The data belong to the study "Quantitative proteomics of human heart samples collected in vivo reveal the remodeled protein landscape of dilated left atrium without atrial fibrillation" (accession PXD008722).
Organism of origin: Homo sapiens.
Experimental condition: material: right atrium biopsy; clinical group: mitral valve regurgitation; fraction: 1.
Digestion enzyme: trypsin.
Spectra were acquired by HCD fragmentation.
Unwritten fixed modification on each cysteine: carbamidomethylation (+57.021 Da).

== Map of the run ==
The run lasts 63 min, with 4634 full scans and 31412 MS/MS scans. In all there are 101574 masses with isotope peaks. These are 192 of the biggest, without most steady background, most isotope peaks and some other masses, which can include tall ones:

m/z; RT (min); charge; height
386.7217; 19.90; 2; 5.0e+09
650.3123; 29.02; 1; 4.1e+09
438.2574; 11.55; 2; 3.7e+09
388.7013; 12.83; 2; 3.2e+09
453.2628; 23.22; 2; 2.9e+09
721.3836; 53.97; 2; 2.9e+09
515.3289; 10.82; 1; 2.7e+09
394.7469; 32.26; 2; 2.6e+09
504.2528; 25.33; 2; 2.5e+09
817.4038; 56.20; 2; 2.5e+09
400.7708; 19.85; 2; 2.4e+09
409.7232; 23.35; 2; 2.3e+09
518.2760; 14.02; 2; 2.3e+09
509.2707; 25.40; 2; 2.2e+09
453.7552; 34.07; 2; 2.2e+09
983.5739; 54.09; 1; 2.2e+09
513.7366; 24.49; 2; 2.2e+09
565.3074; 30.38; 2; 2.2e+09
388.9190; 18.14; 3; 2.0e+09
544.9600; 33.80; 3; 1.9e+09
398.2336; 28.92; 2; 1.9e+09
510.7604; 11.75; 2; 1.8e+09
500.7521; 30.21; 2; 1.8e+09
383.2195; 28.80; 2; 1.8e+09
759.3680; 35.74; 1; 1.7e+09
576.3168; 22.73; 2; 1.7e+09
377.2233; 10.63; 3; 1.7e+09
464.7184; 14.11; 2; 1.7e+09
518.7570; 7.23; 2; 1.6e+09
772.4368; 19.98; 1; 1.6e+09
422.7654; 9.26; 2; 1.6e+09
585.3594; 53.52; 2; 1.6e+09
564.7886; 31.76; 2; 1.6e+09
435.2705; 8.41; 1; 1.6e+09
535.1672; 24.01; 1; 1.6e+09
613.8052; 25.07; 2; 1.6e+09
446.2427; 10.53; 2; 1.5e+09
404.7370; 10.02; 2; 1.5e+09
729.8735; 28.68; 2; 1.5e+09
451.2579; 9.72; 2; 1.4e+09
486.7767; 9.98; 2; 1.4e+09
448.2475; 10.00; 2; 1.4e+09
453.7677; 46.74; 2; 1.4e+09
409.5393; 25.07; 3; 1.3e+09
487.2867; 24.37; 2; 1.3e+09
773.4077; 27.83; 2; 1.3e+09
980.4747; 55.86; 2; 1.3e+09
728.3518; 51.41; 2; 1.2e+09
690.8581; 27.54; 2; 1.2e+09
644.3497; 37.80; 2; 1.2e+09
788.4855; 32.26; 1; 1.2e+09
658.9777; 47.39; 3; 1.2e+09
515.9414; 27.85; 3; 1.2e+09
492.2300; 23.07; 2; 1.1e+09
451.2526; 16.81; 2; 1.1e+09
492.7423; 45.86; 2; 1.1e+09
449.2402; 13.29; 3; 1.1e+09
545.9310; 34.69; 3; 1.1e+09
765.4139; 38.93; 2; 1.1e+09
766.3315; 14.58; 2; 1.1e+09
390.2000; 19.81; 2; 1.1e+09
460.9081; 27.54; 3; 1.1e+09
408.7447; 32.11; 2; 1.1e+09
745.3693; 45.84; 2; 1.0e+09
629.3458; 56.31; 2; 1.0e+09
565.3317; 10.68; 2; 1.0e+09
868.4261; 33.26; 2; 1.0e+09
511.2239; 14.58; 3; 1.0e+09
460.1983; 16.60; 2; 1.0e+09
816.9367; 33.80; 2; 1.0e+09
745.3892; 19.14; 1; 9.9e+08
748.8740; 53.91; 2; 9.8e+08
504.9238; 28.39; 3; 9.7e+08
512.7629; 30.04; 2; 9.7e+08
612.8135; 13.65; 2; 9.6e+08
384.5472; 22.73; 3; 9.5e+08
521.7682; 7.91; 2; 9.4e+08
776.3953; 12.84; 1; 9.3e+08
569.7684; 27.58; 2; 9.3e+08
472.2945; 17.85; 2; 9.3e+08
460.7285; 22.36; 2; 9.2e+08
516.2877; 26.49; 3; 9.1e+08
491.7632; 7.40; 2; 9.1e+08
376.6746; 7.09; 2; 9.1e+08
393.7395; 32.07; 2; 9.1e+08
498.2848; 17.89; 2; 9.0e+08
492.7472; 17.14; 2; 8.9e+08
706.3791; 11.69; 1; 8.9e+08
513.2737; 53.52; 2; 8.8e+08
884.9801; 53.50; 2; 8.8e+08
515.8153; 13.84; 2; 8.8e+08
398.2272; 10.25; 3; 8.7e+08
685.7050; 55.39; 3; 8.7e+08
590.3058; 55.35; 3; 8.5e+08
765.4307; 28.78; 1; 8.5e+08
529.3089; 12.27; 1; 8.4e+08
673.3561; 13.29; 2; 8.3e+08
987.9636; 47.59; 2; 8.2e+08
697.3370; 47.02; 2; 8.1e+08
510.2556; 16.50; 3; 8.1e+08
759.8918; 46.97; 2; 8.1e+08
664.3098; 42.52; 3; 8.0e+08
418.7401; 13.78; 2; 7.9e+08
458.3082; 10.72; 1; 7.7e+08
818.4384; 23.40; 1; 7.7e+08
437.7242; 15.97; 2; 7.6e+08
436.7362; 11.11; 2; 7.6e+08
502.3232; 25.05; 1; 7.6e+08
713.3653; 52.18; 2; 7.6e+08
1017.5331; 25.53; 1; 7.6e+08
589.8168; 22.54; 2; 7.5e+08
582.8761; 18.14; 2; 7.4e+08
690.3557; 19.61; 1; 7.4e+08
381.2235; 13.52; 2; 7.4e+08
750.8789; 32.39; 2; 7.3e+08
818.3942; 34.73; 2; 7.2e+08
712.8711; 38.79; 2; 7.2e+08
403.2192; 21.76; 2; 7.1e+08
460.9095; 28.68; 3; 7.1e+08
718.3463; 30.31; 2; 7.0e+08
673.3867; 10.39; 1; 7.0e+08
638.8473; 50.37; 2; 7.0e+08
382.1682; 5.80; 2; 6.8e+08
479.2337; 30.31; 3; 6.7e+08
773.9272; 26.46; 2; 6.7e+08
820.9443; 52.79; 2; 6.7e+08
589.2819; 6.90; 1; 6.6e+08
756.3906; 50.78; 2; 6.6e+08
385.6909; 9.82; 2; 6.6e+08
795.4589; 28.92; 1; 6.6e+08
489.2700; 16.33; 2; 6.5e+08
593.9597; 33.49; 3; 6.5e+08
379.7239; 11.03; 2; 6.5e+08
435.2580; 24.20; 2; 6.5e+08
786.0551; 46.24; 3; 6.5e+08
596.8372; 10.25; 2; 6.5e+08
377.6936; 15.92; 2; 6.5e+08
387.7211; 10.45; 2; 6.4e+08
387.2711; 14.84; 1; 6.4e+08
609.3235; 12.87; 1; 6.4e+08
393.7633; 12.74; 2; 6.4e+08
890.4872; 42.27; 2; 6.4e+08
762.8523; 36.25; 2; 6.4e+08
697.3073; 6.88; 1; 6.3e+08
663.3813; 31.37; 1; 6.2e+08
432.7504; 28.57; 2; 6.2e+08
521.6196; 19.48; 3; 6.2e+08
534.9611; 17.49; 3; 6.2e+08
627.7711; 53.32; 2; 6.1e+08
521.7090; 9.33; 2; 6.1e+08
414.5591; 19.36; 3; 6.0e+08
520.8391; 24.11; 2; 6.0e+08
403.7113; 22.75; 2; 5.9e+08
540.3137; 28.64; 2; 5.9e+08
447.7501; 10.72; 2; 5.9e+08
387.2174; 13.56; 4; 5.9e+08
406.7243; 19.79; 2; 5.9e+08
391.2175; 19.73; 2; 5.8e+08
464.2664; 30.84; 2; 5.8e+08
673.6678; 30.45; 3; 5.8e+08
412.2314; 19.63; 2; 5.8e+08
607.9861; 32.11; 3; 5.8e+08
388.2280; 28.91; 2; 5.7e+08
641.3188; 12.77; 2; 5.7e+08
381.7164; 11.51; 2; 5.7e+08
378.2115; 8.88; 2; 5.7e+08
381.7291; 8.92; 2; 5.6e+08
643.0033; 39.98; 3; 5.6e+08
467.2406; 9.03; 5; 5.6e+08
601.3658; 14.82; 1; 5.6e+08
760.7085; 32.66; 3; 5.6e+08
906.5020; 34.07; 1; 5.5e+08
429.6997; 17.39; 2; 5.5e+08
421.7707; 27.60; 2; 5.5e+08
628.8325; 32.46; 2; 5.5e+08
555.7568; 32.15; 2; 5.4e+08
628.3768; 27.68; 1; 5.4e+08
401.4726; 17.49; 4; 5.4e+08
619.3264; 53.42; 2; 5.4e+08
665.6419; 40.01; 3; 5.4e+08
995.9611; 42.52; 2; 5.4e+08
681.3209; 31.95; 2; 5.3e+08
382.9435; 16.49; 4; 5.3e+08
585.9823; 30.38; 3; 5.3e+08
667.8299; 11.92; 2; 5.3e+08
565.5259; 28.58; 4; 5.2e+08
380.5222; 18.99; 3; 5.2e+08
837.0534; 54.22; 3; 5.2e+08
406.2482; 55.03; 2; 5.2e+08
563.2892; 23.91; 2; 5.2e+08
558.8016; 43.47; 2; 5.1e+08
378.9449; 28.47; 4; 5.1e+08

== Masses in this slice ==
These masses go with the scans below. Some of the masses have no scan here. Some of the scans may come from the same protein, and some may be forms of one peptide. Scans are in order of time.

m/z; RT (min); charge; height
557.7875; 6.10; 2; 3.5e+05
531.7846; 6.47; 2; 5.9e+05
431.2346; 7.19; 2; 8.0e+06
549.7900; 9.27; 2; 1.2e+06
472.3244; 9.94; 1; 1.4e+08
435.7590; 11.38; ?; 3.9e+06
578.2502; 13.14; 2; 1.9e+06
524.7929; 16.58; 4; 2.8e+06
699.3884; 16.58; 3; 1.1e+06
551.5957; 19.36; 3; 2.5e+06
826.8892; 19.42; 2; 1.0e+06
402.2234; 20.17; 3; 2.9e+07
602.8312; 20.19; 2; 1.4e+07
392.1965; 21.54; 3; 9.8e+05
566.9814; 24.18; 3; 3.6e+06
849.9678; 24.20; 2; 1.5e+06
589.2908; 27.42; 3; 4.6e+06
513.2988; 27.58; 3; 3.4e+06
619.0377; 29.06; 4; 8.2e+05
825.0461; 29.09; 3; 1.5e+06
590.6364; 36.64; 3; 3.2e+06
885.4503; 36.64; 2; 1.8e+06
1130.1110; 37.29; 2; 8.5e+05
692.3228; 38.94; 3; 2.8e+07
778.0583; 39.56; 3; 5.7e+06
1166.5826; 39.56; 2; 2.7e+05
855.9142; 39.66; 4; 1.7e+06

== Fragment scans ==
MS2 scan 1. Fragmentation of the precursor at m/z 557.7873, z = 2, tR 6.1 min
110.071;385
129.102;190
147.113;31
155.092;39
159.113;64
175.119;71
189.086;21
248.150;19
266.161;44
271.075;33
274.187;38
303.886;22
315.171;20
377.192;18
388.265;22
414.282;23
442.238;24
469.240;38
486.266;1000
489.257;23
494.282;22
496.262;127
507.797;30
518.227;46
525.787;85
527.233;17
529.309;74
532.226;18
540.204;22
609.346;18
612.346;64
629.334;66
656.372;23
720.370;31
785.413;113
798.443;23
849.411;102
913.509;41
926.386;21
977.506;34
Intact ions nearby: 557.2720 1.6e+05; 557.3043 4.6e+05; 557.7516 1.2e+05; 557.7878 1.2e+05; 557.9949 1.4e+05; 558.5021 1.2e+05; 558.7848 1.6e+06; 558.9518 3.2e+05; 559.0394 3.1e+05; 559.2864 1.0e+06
Marked peaks: 175.119 = y1+; 274.187 = y2+; 720.370 = y6+; 849.411 = y7+; 977.506 = y8+; 489.257 = y8++; 266.161 = b2+; 486.266 = y4-CH4SO+; 656.372 = y6-CH4SO+; 785.413 = y7-CH4SO+; 913.509 = y8-CH4SO+; 248.150 = b2-H2O+; 377.192 = b3-H2O+; 525.787 = precursor-CH4SO++; 110.071 = imm. H
Sequence: HKEAVM(+15.99)EVR - 99%

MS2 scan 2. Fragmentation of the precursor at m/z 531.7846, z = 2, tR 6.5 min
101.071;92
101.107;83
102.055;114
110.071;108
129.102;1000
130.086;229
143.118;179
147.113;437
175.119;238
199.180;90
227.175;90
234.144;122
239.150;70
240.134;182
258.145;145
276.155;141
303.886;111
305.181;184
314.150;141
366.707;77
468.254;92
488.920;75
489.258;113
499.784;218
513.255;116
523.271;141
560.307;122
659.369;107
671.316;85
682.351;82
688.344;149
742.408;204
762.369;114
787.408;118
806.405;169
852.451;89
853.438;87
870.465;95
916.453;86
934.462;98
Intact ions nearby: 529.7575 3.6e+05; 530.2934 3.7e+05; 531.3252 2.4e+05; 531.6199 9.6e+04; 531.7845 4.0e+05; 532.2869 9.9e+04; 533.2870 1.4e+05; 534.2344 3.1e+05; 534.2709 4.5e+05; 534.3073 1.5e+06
Marked peaks: 147.113 = y1+; 276.155 = y2+; 489.258 = y4+; 560.307 = y5+; 659.369 = y6+; 806.405 = y7+; 934.462 = y8+; 688.344 = b6+; 787.408 = b7+; 916.453 = b8+; 129.102 = y1-H2O+; 130.086 = y1-NH3+; 258.145 = y2-H2O+; 742.408 = y7-CH4SO+; 870.465 = y8-CH4SO+; 239.150 = b2-H2O+; 240.134 = b2-NH3+; 671.316 = b6-NH3+; 852.451 = b8-CH4SO+; 101.107 = a1+; 499.784 = precursor-CH4SO++; 523.271 = precursor-NH3++; 101.071 = imm. Q; 102.055 = imm. E
Sequence: KQM(+15.99)VANVEK - 99%

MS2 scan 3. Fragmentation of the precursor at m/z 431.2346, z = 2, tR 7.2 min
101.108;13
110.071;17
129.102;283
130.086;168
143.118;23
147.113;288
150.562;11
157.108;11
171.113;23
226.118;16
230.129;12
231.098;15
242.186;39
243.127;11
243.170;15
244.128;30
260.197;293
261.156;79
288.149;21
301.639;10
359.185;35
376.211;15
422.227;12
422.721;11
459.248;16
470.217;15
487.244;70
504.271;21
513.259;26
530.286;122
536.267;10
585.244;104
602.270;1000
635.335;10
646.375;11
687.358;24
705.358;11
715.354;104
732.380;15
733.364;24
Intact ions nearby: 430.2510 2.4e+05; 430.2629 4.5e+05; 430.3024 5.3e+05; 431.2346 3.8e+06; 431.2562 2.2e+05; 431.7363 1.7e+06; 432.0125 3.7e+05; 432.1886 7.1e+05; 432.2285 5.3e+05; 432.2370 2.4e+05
Marked peaks: 147.113 = y1+; 260.197 = y2+; 705.358 = y6+; 288.149 = b2+; 359.185 = b3+; 487.244 = b4+; 244.128 = b4++; 602.270 = b5+; 301.639 = b5++; 715.354 = b6+; 129.102 = y1-H2O+; 130.086 = y1-NH3+; 242.186 = y2-H2O+; 243.170 = y2-NH3+; 470.217 = b4-NH3+; 585.244 = b5-NH3+; 459.248 = a4+; 687.358 = a6+; 422.227 = precursor-H2O++; 422.721 = precursor-NH3++; 101.108 = imm. K
Sequence: RMAQDLK - 99%

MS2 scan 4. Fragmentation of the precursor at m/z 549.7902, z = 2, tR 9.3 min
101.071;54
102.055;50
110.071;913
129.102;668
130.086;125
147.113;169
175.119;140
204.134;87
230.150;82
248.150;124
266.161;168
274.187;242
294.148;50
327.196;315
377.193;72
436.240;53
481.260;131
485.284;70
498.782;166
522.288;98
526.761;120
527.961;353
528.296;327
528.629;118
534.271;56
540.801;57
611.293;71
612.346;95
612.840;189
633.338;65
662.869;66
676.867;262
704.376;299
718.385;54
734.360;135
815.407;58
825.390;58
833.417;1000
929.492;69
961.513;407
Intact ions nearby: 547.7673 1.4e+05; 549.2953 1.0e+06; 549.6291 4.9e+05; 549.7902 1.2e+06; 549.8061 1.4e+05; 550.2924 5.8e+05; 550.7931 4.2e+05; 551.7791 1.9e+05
Against scan 1, the neutral mass is about 15.99 Da lighter. The peaks in common include scan 1's b2+, y1+ and y2+. Shifted by that mass, divided by the ion's charge: that scan's y6+ to 704.376, y7+ to 833.417, y8+ to 961.513, y8++ to 481.260.
Marked peaks: 175.119 = y1+; 274.187 = y2+; 534.271 = y4+; 633.338 = y5+; 704.376 = y6+; 833.417 = y7+; 961.513 = y8+; 481.260 = y8++; 266.161 = b2+; 825.390 = b7+; 815.407 = y7-H2O+; 248.150 = b2-H2O+; 377.193 = b3-H2O+; 102.055 = imm. E; 110.071 = imm. H
Sequence: HKEAVMEVR - 99%

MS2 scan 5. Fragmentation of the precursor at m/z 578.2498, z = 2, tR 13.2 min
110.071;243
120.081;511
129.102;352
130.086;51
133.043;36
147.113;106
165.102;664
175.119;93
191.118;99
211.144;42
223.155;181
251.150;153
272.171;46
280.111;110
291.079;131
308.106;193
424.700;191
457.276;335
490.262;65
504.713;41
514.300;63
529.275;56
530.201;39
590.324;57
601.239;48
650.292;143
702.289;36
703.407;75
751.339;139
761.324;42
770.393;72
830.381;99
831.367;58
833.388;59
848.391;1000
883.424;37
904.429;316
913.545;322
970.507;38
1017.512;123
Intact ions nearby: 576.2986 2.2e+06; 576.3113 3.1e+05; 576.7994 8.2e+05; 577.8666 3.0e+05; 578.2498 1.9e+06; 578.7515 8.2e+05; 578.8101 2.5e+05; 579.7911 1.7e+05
Marked peaks: 147.113 = y1+; 490.262 = y5+; 650.292 = y6+; 751.339 = y7+; 848.391 = y8+; 424.700 = y8++; 504.713 = y9++; 308.106 = b2+; 129.102 = y1-H2O+; 130.086 = y1-NH3+; 830.381 = y8-H2O+; 831.367 = y8-NH3+; 280.111 = a2+; 530.201 = int PTCGN; 601.239 = int PTCGNA; 120.081 = imm. F; 133.043 = imm. C(cam)
Sequence: FCPTCGNATK - 99%

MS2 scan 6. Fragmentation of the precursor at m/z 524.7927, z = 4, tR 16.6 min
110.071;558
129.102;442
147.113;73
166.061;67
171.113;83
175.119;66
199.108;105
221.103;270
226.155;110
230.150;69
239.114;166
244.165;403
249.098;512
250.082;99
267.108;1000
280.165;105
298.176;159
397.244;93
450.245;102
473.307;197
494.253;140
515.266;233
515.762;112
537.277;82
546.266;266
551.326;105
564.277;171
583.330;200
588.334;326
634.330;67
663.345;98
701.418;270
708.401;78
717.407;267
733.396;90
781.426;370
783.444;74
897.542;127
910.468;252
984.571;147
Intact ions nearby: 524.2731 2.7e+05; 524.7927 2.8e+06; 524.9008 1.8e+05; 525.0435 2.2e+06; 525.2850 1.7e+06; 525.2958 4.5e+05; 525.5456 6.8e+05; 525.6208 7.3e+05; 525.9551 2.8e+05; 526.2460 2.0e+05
Marked peaks: 147.113 = y1+; 244.165 = y2+; 473.307 = y4+; 588.334 = y5+; 701.418 = y6+; 897.542 = y8+; 984.571 = y9+; 717.407 = y13++; 267.108 = b2+; 564.277 = b5+; 663.345 = b6+; 129.102 = y1-H2O+; 226.155 = y2-H2O+; 708.401 = y13-H2O++; 249.098 = b2-H2O+; 546.266 = b5-H2O+; 239.114 = a2+; 171.113 = int PT-CO; 199.108 = int PT; 230.150 = int TK; 280.165 = int PTV-H2O; 298.176 = int PTV; 397.244 = int PTVV; 450.245 = int PSHK; 537.277 = int PSHKS; 634.330 = int PSHKSP; 110.071 = imm. H
Sequence: EHPTVVPSHKSPVLDTKPK - 99%

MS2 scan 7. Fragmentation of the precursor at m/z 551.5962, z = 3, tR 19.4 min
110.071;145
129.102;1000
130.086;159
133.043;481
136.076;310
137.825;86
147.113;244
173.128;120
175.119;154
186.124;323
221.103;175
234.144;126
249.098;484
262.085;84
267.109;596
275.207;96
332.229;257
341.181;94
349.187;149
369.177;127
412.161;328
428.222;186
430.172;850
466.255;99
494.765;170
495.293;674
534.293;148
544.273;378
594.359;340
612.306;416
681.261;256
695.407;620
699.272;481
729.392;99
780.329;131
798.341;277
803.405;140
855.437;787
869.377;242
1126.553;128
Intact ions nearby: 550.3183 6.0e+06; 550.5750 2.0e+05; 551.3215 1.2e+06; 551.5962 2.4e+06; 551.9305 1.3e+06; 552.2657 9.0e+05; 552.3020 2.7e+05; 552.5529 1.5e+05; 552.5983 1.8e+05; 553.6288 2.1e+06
Marked peaks: 147.113 = y1+; 275.207 = y2+; 332.229 = y3+; 495.293 = y4+; 594.359 = y5+; 695.407 = y6+; 855.437 = y7+; 428.222 = y7++; 1126.553 = y10+; 612.306 = y11++; 267.109 = b2+; 430.172 = b3+; 699.272 = b6+; 798.341 = b7+; 129.102 = y1-H2O+; 130.086 = y1-NH3+; 249.098 = b2-H2O+; 412.161 = b3-H2O+; 681.261 = b6-H2O+; 780.329 = b7-H2O+; 186.124 = int GK; 262.085 = int CT; 349.187 = int YGK; 369.177 = int PN(+0.98)GV; 110.071 = imm. H; 133.043 = imm. C(cam); 136.076 = imm. Y
Sequence: EHYPN(+0.98)GVCTVYGKK - 95%

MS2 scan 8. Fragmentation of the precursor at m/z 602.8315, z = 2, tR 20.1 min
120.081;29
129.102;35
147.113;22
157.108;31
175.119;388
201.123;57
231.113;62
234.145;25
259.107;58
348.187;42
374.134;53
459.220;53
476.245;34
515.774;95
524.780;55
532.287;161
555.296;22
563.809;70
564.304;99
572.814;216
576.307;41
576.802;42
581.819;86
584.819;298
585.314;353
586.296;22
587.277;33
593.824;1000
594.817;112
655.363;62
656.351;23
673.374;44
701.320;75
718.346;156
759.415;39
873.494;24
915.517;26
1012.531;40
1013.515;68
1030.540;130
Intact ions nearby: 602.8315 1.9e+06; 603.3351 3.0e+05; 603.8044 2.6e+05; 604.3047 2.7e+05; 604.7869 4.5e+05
Marked peaks: 175.119 = y1+; 673.374 = y5+; 524.780 = y8++; 532.287 = b4+; 759.415 = b6+; 915.517 = b7+; 1030.540 = b8+; 515.774 = b8++; 157.108 = y1-H2O+; 655.363 = y5-H2O+; 656.351 = y5-NH3+; 1012.531 = b8-H2O+; 1013.515 = b8-NH3+; 593.824 = precursor-H2O++; 120.081 = imm. F
Sequence: RFIDNLRDR - 99%

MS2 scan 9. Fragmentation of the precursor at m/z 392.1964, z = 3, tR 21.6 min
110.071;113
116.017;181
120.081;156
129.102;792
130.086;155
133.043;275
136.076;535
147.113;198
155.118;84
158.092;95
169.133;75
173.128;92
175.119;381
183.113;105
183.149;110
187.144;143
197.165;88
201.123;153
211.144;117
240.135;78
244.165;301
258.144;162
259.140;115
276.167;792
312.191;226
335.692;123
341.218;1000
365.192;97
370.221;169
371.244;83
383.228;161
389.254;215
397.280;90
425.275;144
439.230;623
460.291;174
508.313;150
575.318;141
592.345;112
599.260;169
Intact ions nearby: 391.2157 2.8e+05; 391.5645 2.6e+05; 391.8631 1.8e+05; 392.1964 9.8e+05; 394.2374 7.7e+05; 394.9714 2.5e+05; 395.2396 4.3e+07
Marked peaks: 175.119 = y1+; 439.230 = y3+; 599.260 = y4+; 276.167 = b2+; 389.254 = b3+; 460.291 = b4+; 575.318 = b5+; 158.092 = y1-NH3+; 371.244 = b3-H2O+; 120.081 = imm. F; 133.043 = imm. C(cam); 136.076 = imm. Y
Sequence: KFIADCYTR as its M+1 isotope - 99%

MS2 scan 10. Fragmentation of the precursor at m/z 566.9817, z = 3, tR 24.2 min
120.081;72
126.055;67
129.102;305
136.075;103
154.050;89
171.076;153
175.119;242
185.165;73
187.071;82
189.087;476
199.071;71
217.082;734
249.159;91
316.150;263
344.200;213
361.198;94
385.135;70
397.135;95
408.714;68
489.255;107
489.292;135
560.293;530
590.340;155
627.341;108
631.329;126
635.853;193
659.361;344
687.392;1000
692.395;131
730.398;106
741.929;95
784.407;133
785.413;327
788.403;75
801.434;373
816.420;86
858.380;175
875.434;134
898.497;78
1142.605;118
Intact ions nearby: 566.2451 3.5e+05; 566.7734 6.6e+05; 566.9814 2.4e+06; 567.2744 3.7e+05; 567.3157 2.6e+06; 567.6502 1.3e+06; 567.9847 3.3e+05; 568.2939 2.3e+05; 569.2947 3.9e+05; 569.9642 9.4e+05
Marked peaks: 175.119 = y1+; 489.292 = y3+; 590.340 = y4+; 687.392 = y5+; 344.200 = y5++; 801.434 = y6+; 1142.605 = y9+; 635.853 = y10++; 692.395 = y11++; 741.929 = y12++; 217.082 = b2+; 316.150 = b3+; 785.413 = b7+; 898.497 = b8+; 784.407 = y6-NH3+; 627.341 = y10-NH3++; 199.071 = b2-H2O+; 189.087 = a2+
Sequence: SEVIKNNLNPTWKR - 99%

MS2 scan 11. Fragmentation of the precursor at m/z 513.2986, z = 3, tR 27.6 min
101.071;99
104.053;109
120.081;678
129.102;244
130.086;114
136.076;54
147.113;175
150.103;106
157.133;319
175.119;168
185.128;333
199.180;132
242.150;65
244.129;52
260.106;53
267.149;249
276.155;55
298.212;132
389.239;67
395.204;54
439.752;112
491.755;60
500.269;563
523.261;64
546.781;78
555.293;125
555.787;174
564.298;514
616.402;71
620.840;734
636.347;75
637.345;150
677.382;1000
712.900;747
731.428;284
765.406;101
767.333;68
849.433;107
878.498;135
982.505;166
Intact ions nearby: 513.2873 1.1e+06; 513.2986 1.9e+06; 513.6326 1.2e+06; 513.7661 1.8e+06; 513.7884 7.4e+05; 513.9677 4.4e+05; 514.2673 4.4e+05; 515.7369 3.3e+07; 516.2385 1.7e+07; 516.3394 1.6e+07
Marked peaks: 175.119 = y1+; 500.269 = y8++; 564.298 = y9++; 620.840 = y10++; 677.382 = y11++; 712.900 = y12++; 185.128 = b2+; 298.212 = b3+; 982.505 = y8-NH3+; 491.755 = y8-NH3++; 555.293 = y9-H2O++; 555.787 = y9-NH3++; 157.133 = a2+; 242.150 = int IQ; 101.071 = imm. Q
Sequence: LALIQPSREQVQR - 99%

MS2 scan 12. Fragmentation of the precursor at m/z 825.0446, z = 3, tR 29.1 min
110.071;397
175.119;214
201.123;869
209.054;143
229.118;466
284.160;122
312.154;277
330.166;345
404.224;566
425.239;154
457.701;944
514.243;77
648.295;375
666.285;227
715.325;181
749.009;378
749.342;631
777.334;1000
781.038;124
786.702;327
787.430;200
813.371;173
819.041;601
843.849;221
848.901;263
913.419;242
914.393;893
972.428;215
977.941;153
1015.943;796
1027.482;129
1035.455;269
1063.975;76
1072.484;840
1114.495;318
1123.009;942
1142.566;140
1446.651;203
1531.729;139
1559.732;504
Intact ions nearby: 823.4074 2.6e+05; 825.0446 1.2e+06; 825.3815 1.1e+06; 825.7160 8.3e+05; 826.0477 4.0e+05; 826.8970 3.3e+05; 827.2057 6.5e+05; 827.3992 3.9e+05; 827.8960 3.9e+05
Marked peaks: 175.119 = y1+; 404.224 = y3+; 648.295 = y5+; 777.334 = y6+; 914.393 = y7+; 457.701 = y7++; 1027.482 = y8+; 514.243 = y8++; 666.285 = y11++; 843.849 = y14++; 972.428 = y16++; 1015.943 = y17++; 1072.484 = y18++; 715.325 = y18+++; 1123.009 = y19++; 749.009 = y19+++; 786.702 = y20+++; 229.118 = b2+; 330.166 = b3+; 787.430 = b7+; 1142.566 = b10+; 1446.651 = b13+; 1559.732 = b14+; 848.901 = b15++; 913.419 = b16++; 977.941 = b17++; 1035.455 = b18++; 1063.975 = y18-NH3++; 312.154 = b3-H2O+; 425.239 = b4-H2O+; 201.123 = a2+; 819.041 = precursor-H2O+++; 110.071 = imm. H; 749.342 = y19+++ iso1
Sequence: DLTLSTRPEEGCSLHEEDTQR - 99%

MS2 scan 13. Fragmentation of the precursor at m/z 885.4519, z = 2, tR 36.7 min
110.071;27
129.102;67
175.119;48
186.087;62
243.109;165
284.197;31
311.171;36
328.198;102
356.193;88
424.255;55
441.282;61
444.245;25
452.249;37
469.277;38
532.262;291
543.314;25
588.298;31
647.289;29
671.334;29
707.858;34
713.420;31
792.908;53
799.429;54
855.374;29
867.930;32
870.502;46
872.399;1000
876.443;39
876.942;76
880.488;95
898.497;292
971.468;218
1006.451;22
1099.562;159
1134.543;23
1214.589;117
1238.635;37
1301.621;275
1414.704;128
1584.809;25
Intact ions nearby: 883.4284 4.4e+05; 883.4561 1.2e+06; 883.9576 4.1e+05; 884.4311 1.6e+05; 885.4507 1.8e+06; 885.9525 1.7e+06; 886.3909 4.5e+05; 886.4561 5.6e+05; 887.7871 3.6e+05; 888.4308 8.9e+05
Marked peaks: 175.119 = y1+; 532.262 = y5+; 647.289 = y6+; 872.399 = y8+; 971.468 = y9+; 1099.562 = y10+; 1214.589 = y11+; 1301.621 = y12+; 1414.704 = y13+; 707.858 = y13++; 1584.809 = y15+; 792.908 = y15++; 186.087 = b2+; 243.109 = b3+; 356.193 = b4+; 469.277 = b5+; 671.334 = b7+; 799.429 = b8+; 898.497 = b9+; 1238.635 = b12+; 855.374 = y8-NH3+; 452.249 = b5-NH3+; 880.488 = b9-H2O+; 328.198 = a4+; 441.282 = a5+; 870.502 = a9+; 876.443 = precursor-H2O++; 876.942 = precursor-NH3++; 284.197 = int GLL; 444.245 = int LSDK
Sequence: GQGLLSDKVPQDGGGWR - 99%

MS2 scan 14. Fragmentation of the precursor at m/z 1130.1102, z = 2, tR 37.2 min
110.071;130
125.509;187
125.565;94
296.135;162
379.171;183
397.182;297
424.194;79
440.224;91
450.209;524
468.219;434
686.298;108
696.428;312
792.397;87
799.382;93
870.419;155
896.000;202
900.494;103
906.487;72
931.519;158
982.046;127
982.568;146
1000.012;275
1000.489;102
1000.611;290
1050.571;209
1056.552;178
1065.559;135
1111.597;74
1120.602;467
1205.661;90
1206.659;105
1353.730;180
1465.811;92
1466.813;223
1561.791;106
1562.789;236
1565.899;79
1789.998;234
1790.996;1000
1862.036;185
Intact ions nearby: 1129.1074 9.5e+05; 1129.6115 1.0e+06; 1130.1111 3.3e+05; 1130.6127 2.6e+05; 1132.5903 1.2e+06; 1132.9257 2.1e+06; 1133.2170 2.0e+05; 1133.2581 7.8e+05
Marked peaks: 696.428 = y6+; 1205.661 = y10+; 1465.811 = y12+; 1790.996 = y15+; 896.000 = y15++; 1862.036 = y16+; 931.519 = y16++; 982.046 = y17++; 1050.571 = y18++; 296.135 = b3+; 397.182 = b4+; 468.219 = b5+; 906.487 = b9+; 1562.789 = b14+; 1000.012 = b18++; 1056.552 = b19++; 379.171 = b4-H2O+; 450.209 = b5-H2O+; 870.419 = b16-NH3++; 440.224 = a5+; 1120.602 = precursor-H2O++; 110.071 = imm. H; 1206.659 = y10+ iso1; 1466.813 = y12+ iso1
Sequence: ASHTAPQ(+0.98)VLFSHREPPLELK as its M+1 isotope - 55%; alternatively ASHTAPQVLFSHREPPLELK as its M+2 isotope - 35%

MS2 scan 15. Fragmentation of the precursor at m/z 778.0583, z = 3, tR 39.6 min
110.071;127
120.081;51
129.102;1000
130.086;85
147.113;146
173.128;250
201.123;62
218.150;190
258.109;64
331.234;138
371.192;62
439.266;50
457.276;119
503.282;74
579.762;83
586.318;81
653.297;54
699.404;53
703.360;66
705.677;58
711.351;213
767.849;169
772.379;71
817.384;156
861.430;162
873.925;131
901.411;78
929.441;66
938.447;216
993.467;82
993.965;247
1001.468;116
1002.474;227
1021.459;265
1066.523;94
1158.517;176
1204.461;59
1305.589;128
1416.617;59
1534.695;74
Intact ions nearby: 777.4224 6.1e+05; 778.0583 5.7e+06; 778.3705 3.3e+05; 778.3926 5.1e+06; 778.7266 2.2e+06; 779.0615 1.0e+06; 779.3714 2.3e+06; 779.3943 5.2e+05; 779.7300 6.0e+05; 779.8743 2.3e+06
Marked peaks: 147.113 = y1+; 218.150 = y2+; 331.234 = y3+; 503.282 = y5+; 703.360 = y7+; 861.430 = y9+; 1021.459 = y10+; 1158.517 = y11+; 579.762 = y11++; 1305.589 = y12+; 653.297 = y12++; 1534.695 = y14+; 767.849 = y14++; 817.384 = y15++; 873.925 = y16++; 938.447 = y17++; 1002.474 = y18++; 1066.523 = y19++; 711.351 = y19+++; 201.123 = b2+; 457.276 = b4+; 586.318 = b5+; 699.404 = b6+; 1001.468 = b18++; 129.102 = y1-H2O+; 130.086 = y1-NH3+; 1416.617 = y13-NH3+; 929.441 = y17-H2O++; 993.467 = y18-H2O++; 993.965 = y18-NH3++; 439.266 = b4-H2O+; 173.128 = a2+; 772.379 = precursor-NH3+++; 258.109 = int QE; 371.192 = int QEI; 110.071 = imm. H; 120.081 = imm. F
Sequence: SLKQEIVTQFHCSAAEGDIAK - 99%

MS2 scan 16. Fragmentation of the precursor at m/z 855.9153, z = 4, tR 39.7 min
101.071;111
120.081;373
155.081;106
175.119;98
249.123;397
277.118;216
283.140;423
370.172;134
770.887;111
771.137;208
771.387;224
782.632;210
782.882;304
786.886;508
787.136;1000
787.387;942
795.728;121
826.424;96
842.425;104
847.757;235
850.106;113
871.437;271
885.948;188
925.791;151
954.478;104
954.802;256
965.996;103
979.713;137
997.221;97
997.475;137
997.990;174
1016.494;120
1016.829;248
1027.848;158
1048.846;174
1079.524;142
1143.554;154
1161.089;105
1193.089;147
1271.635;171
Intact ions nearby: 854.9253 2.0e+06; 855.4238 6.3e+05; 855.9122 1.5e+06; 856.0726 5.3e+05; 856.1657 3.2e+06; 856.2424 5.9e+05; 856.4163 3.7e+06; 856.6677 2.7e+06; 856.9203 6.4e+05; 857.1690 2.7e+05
Marked peaks: 175.119 = y1+; 842.425 = y14++; 885.948 = y15++; 954.478 = y16++; 997.990 = y17++; 1079.524 = y18++; 1143.554 = y19++; 1193.089 = y20++; 795.728 = y20+++; 847.757 = y22+++; 871.437 = y23+++; 925.791 = y24+++; 954.802 = y25+++; 1016.494 = y27+++; 1048.846 = y28+++; 786.886 = y28++++; 277.118 = b2+; 965.996 = y17-CH4SO++; 1161.089 = y20-CH4SO++; 249.123 = a2+; 283.140 = int PGQ; 370.172 = int PGQS; 101.071 = imm. Q; 120.081 = imm. F; 787.136 = y28++++ iso1; 787.387 = y28++++ iso2; 1016.829 = y27+++ iso1
Sequence: FEPGQSYAGVVQYSHSQM(+15.99)QEHVSLRSPSIR - 99%

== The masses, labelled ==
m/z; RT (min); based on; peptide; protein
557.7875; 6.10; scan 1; HKEAVM(+15.99)EVR; SCFD2
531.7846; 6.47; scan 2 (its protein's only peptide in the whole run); KQM(+15.99)VANVEK; VTI1A (rests on one peptide)
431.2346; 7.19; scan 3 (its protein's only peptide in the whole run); RMAQDLK; NUP62 (rests on one peptide)
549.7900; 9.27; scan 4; HKEAVMEVR; SCFD2
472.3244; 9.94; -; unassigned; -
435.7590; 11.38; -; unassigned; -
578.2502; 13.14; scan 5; FCPTCGNATK; NUDT12
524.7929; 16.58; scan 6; EHPTVVPSHKSPVLDTKPK; CLCC1
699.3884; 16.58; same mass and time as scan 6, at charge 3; EHPTVVPSHKSPVLDTKPK; CLCC1
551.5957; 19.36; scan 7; EHYPN(+0.98)GVCTVYGKK; CAPZA2
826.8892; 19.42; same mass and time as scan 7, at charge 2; EHYPN(+0.98)GVCTVYGKK; CAPZA2
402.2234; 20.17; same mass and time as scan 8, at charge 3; RFIDNLRDR; COL6A1
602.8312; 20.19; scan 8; RFIDNLRDR; COL6A1
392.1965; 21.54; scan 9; KFIADCYTR as its M+1 isotope; USP24
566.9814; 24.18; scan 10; SEVIKNNLNPTWKR; CPNE1
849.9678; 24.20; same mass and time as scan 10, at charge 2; SEVIKNNLNPTWKR; CPNE1
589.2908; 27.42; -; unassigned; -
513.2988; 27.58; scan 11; LALIQPSREQVQR; PSPH
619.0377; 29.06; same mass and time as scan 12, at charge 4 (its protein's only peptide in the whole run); DLTLSTRPEEGCSLHEEDTQR; TCAP (rests on one peptide)
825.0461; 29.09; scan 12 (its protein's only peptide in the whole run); DLTLSTRPEEGCSLHEEDTQR; TCAP (rests on one peptide)
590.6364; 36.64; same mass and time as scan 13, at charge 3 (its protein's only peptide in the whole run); GQGLLSDKVPQDGGGWR; STYXL2 (rests on one peptide)
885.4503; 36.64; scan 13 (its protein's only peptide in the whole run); GQGLLSDKVPQDGGGWR; STYXL2 (rests on one peptide)
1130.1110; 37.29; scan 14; ASHTAPQ(+0.98)VLFSHREPPLELK as its M+1 isotope (uncertain); ARPC2
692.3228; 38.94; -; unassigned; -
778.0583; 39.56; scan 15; SLKQEIVTQFHCSAAEGDIAK; NUDT12
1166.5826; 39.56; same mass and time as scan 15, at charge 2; SLKQEIVTQFHCSAAEGDIAK; NUDT12
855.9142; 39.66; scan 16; FEPGQSYAGVVQYSHSQM(+15.99)QEHVSLRSPSIR; COL6A1

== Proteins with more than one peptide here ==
- Scans 5 and 15: 2 peptides of NAD-capped RNA hydrolase NUDT12 (NUDT12, Q9BQG2). These scans cover residues 7-27 and 283-292 of its 462 residues.
- Scans 8 and 16: 2 peptides of Collagen alpha-1(VI) chain (COL6A1, P12109). These scans cover residues 68-76 and 653-682 of its 1028 residues.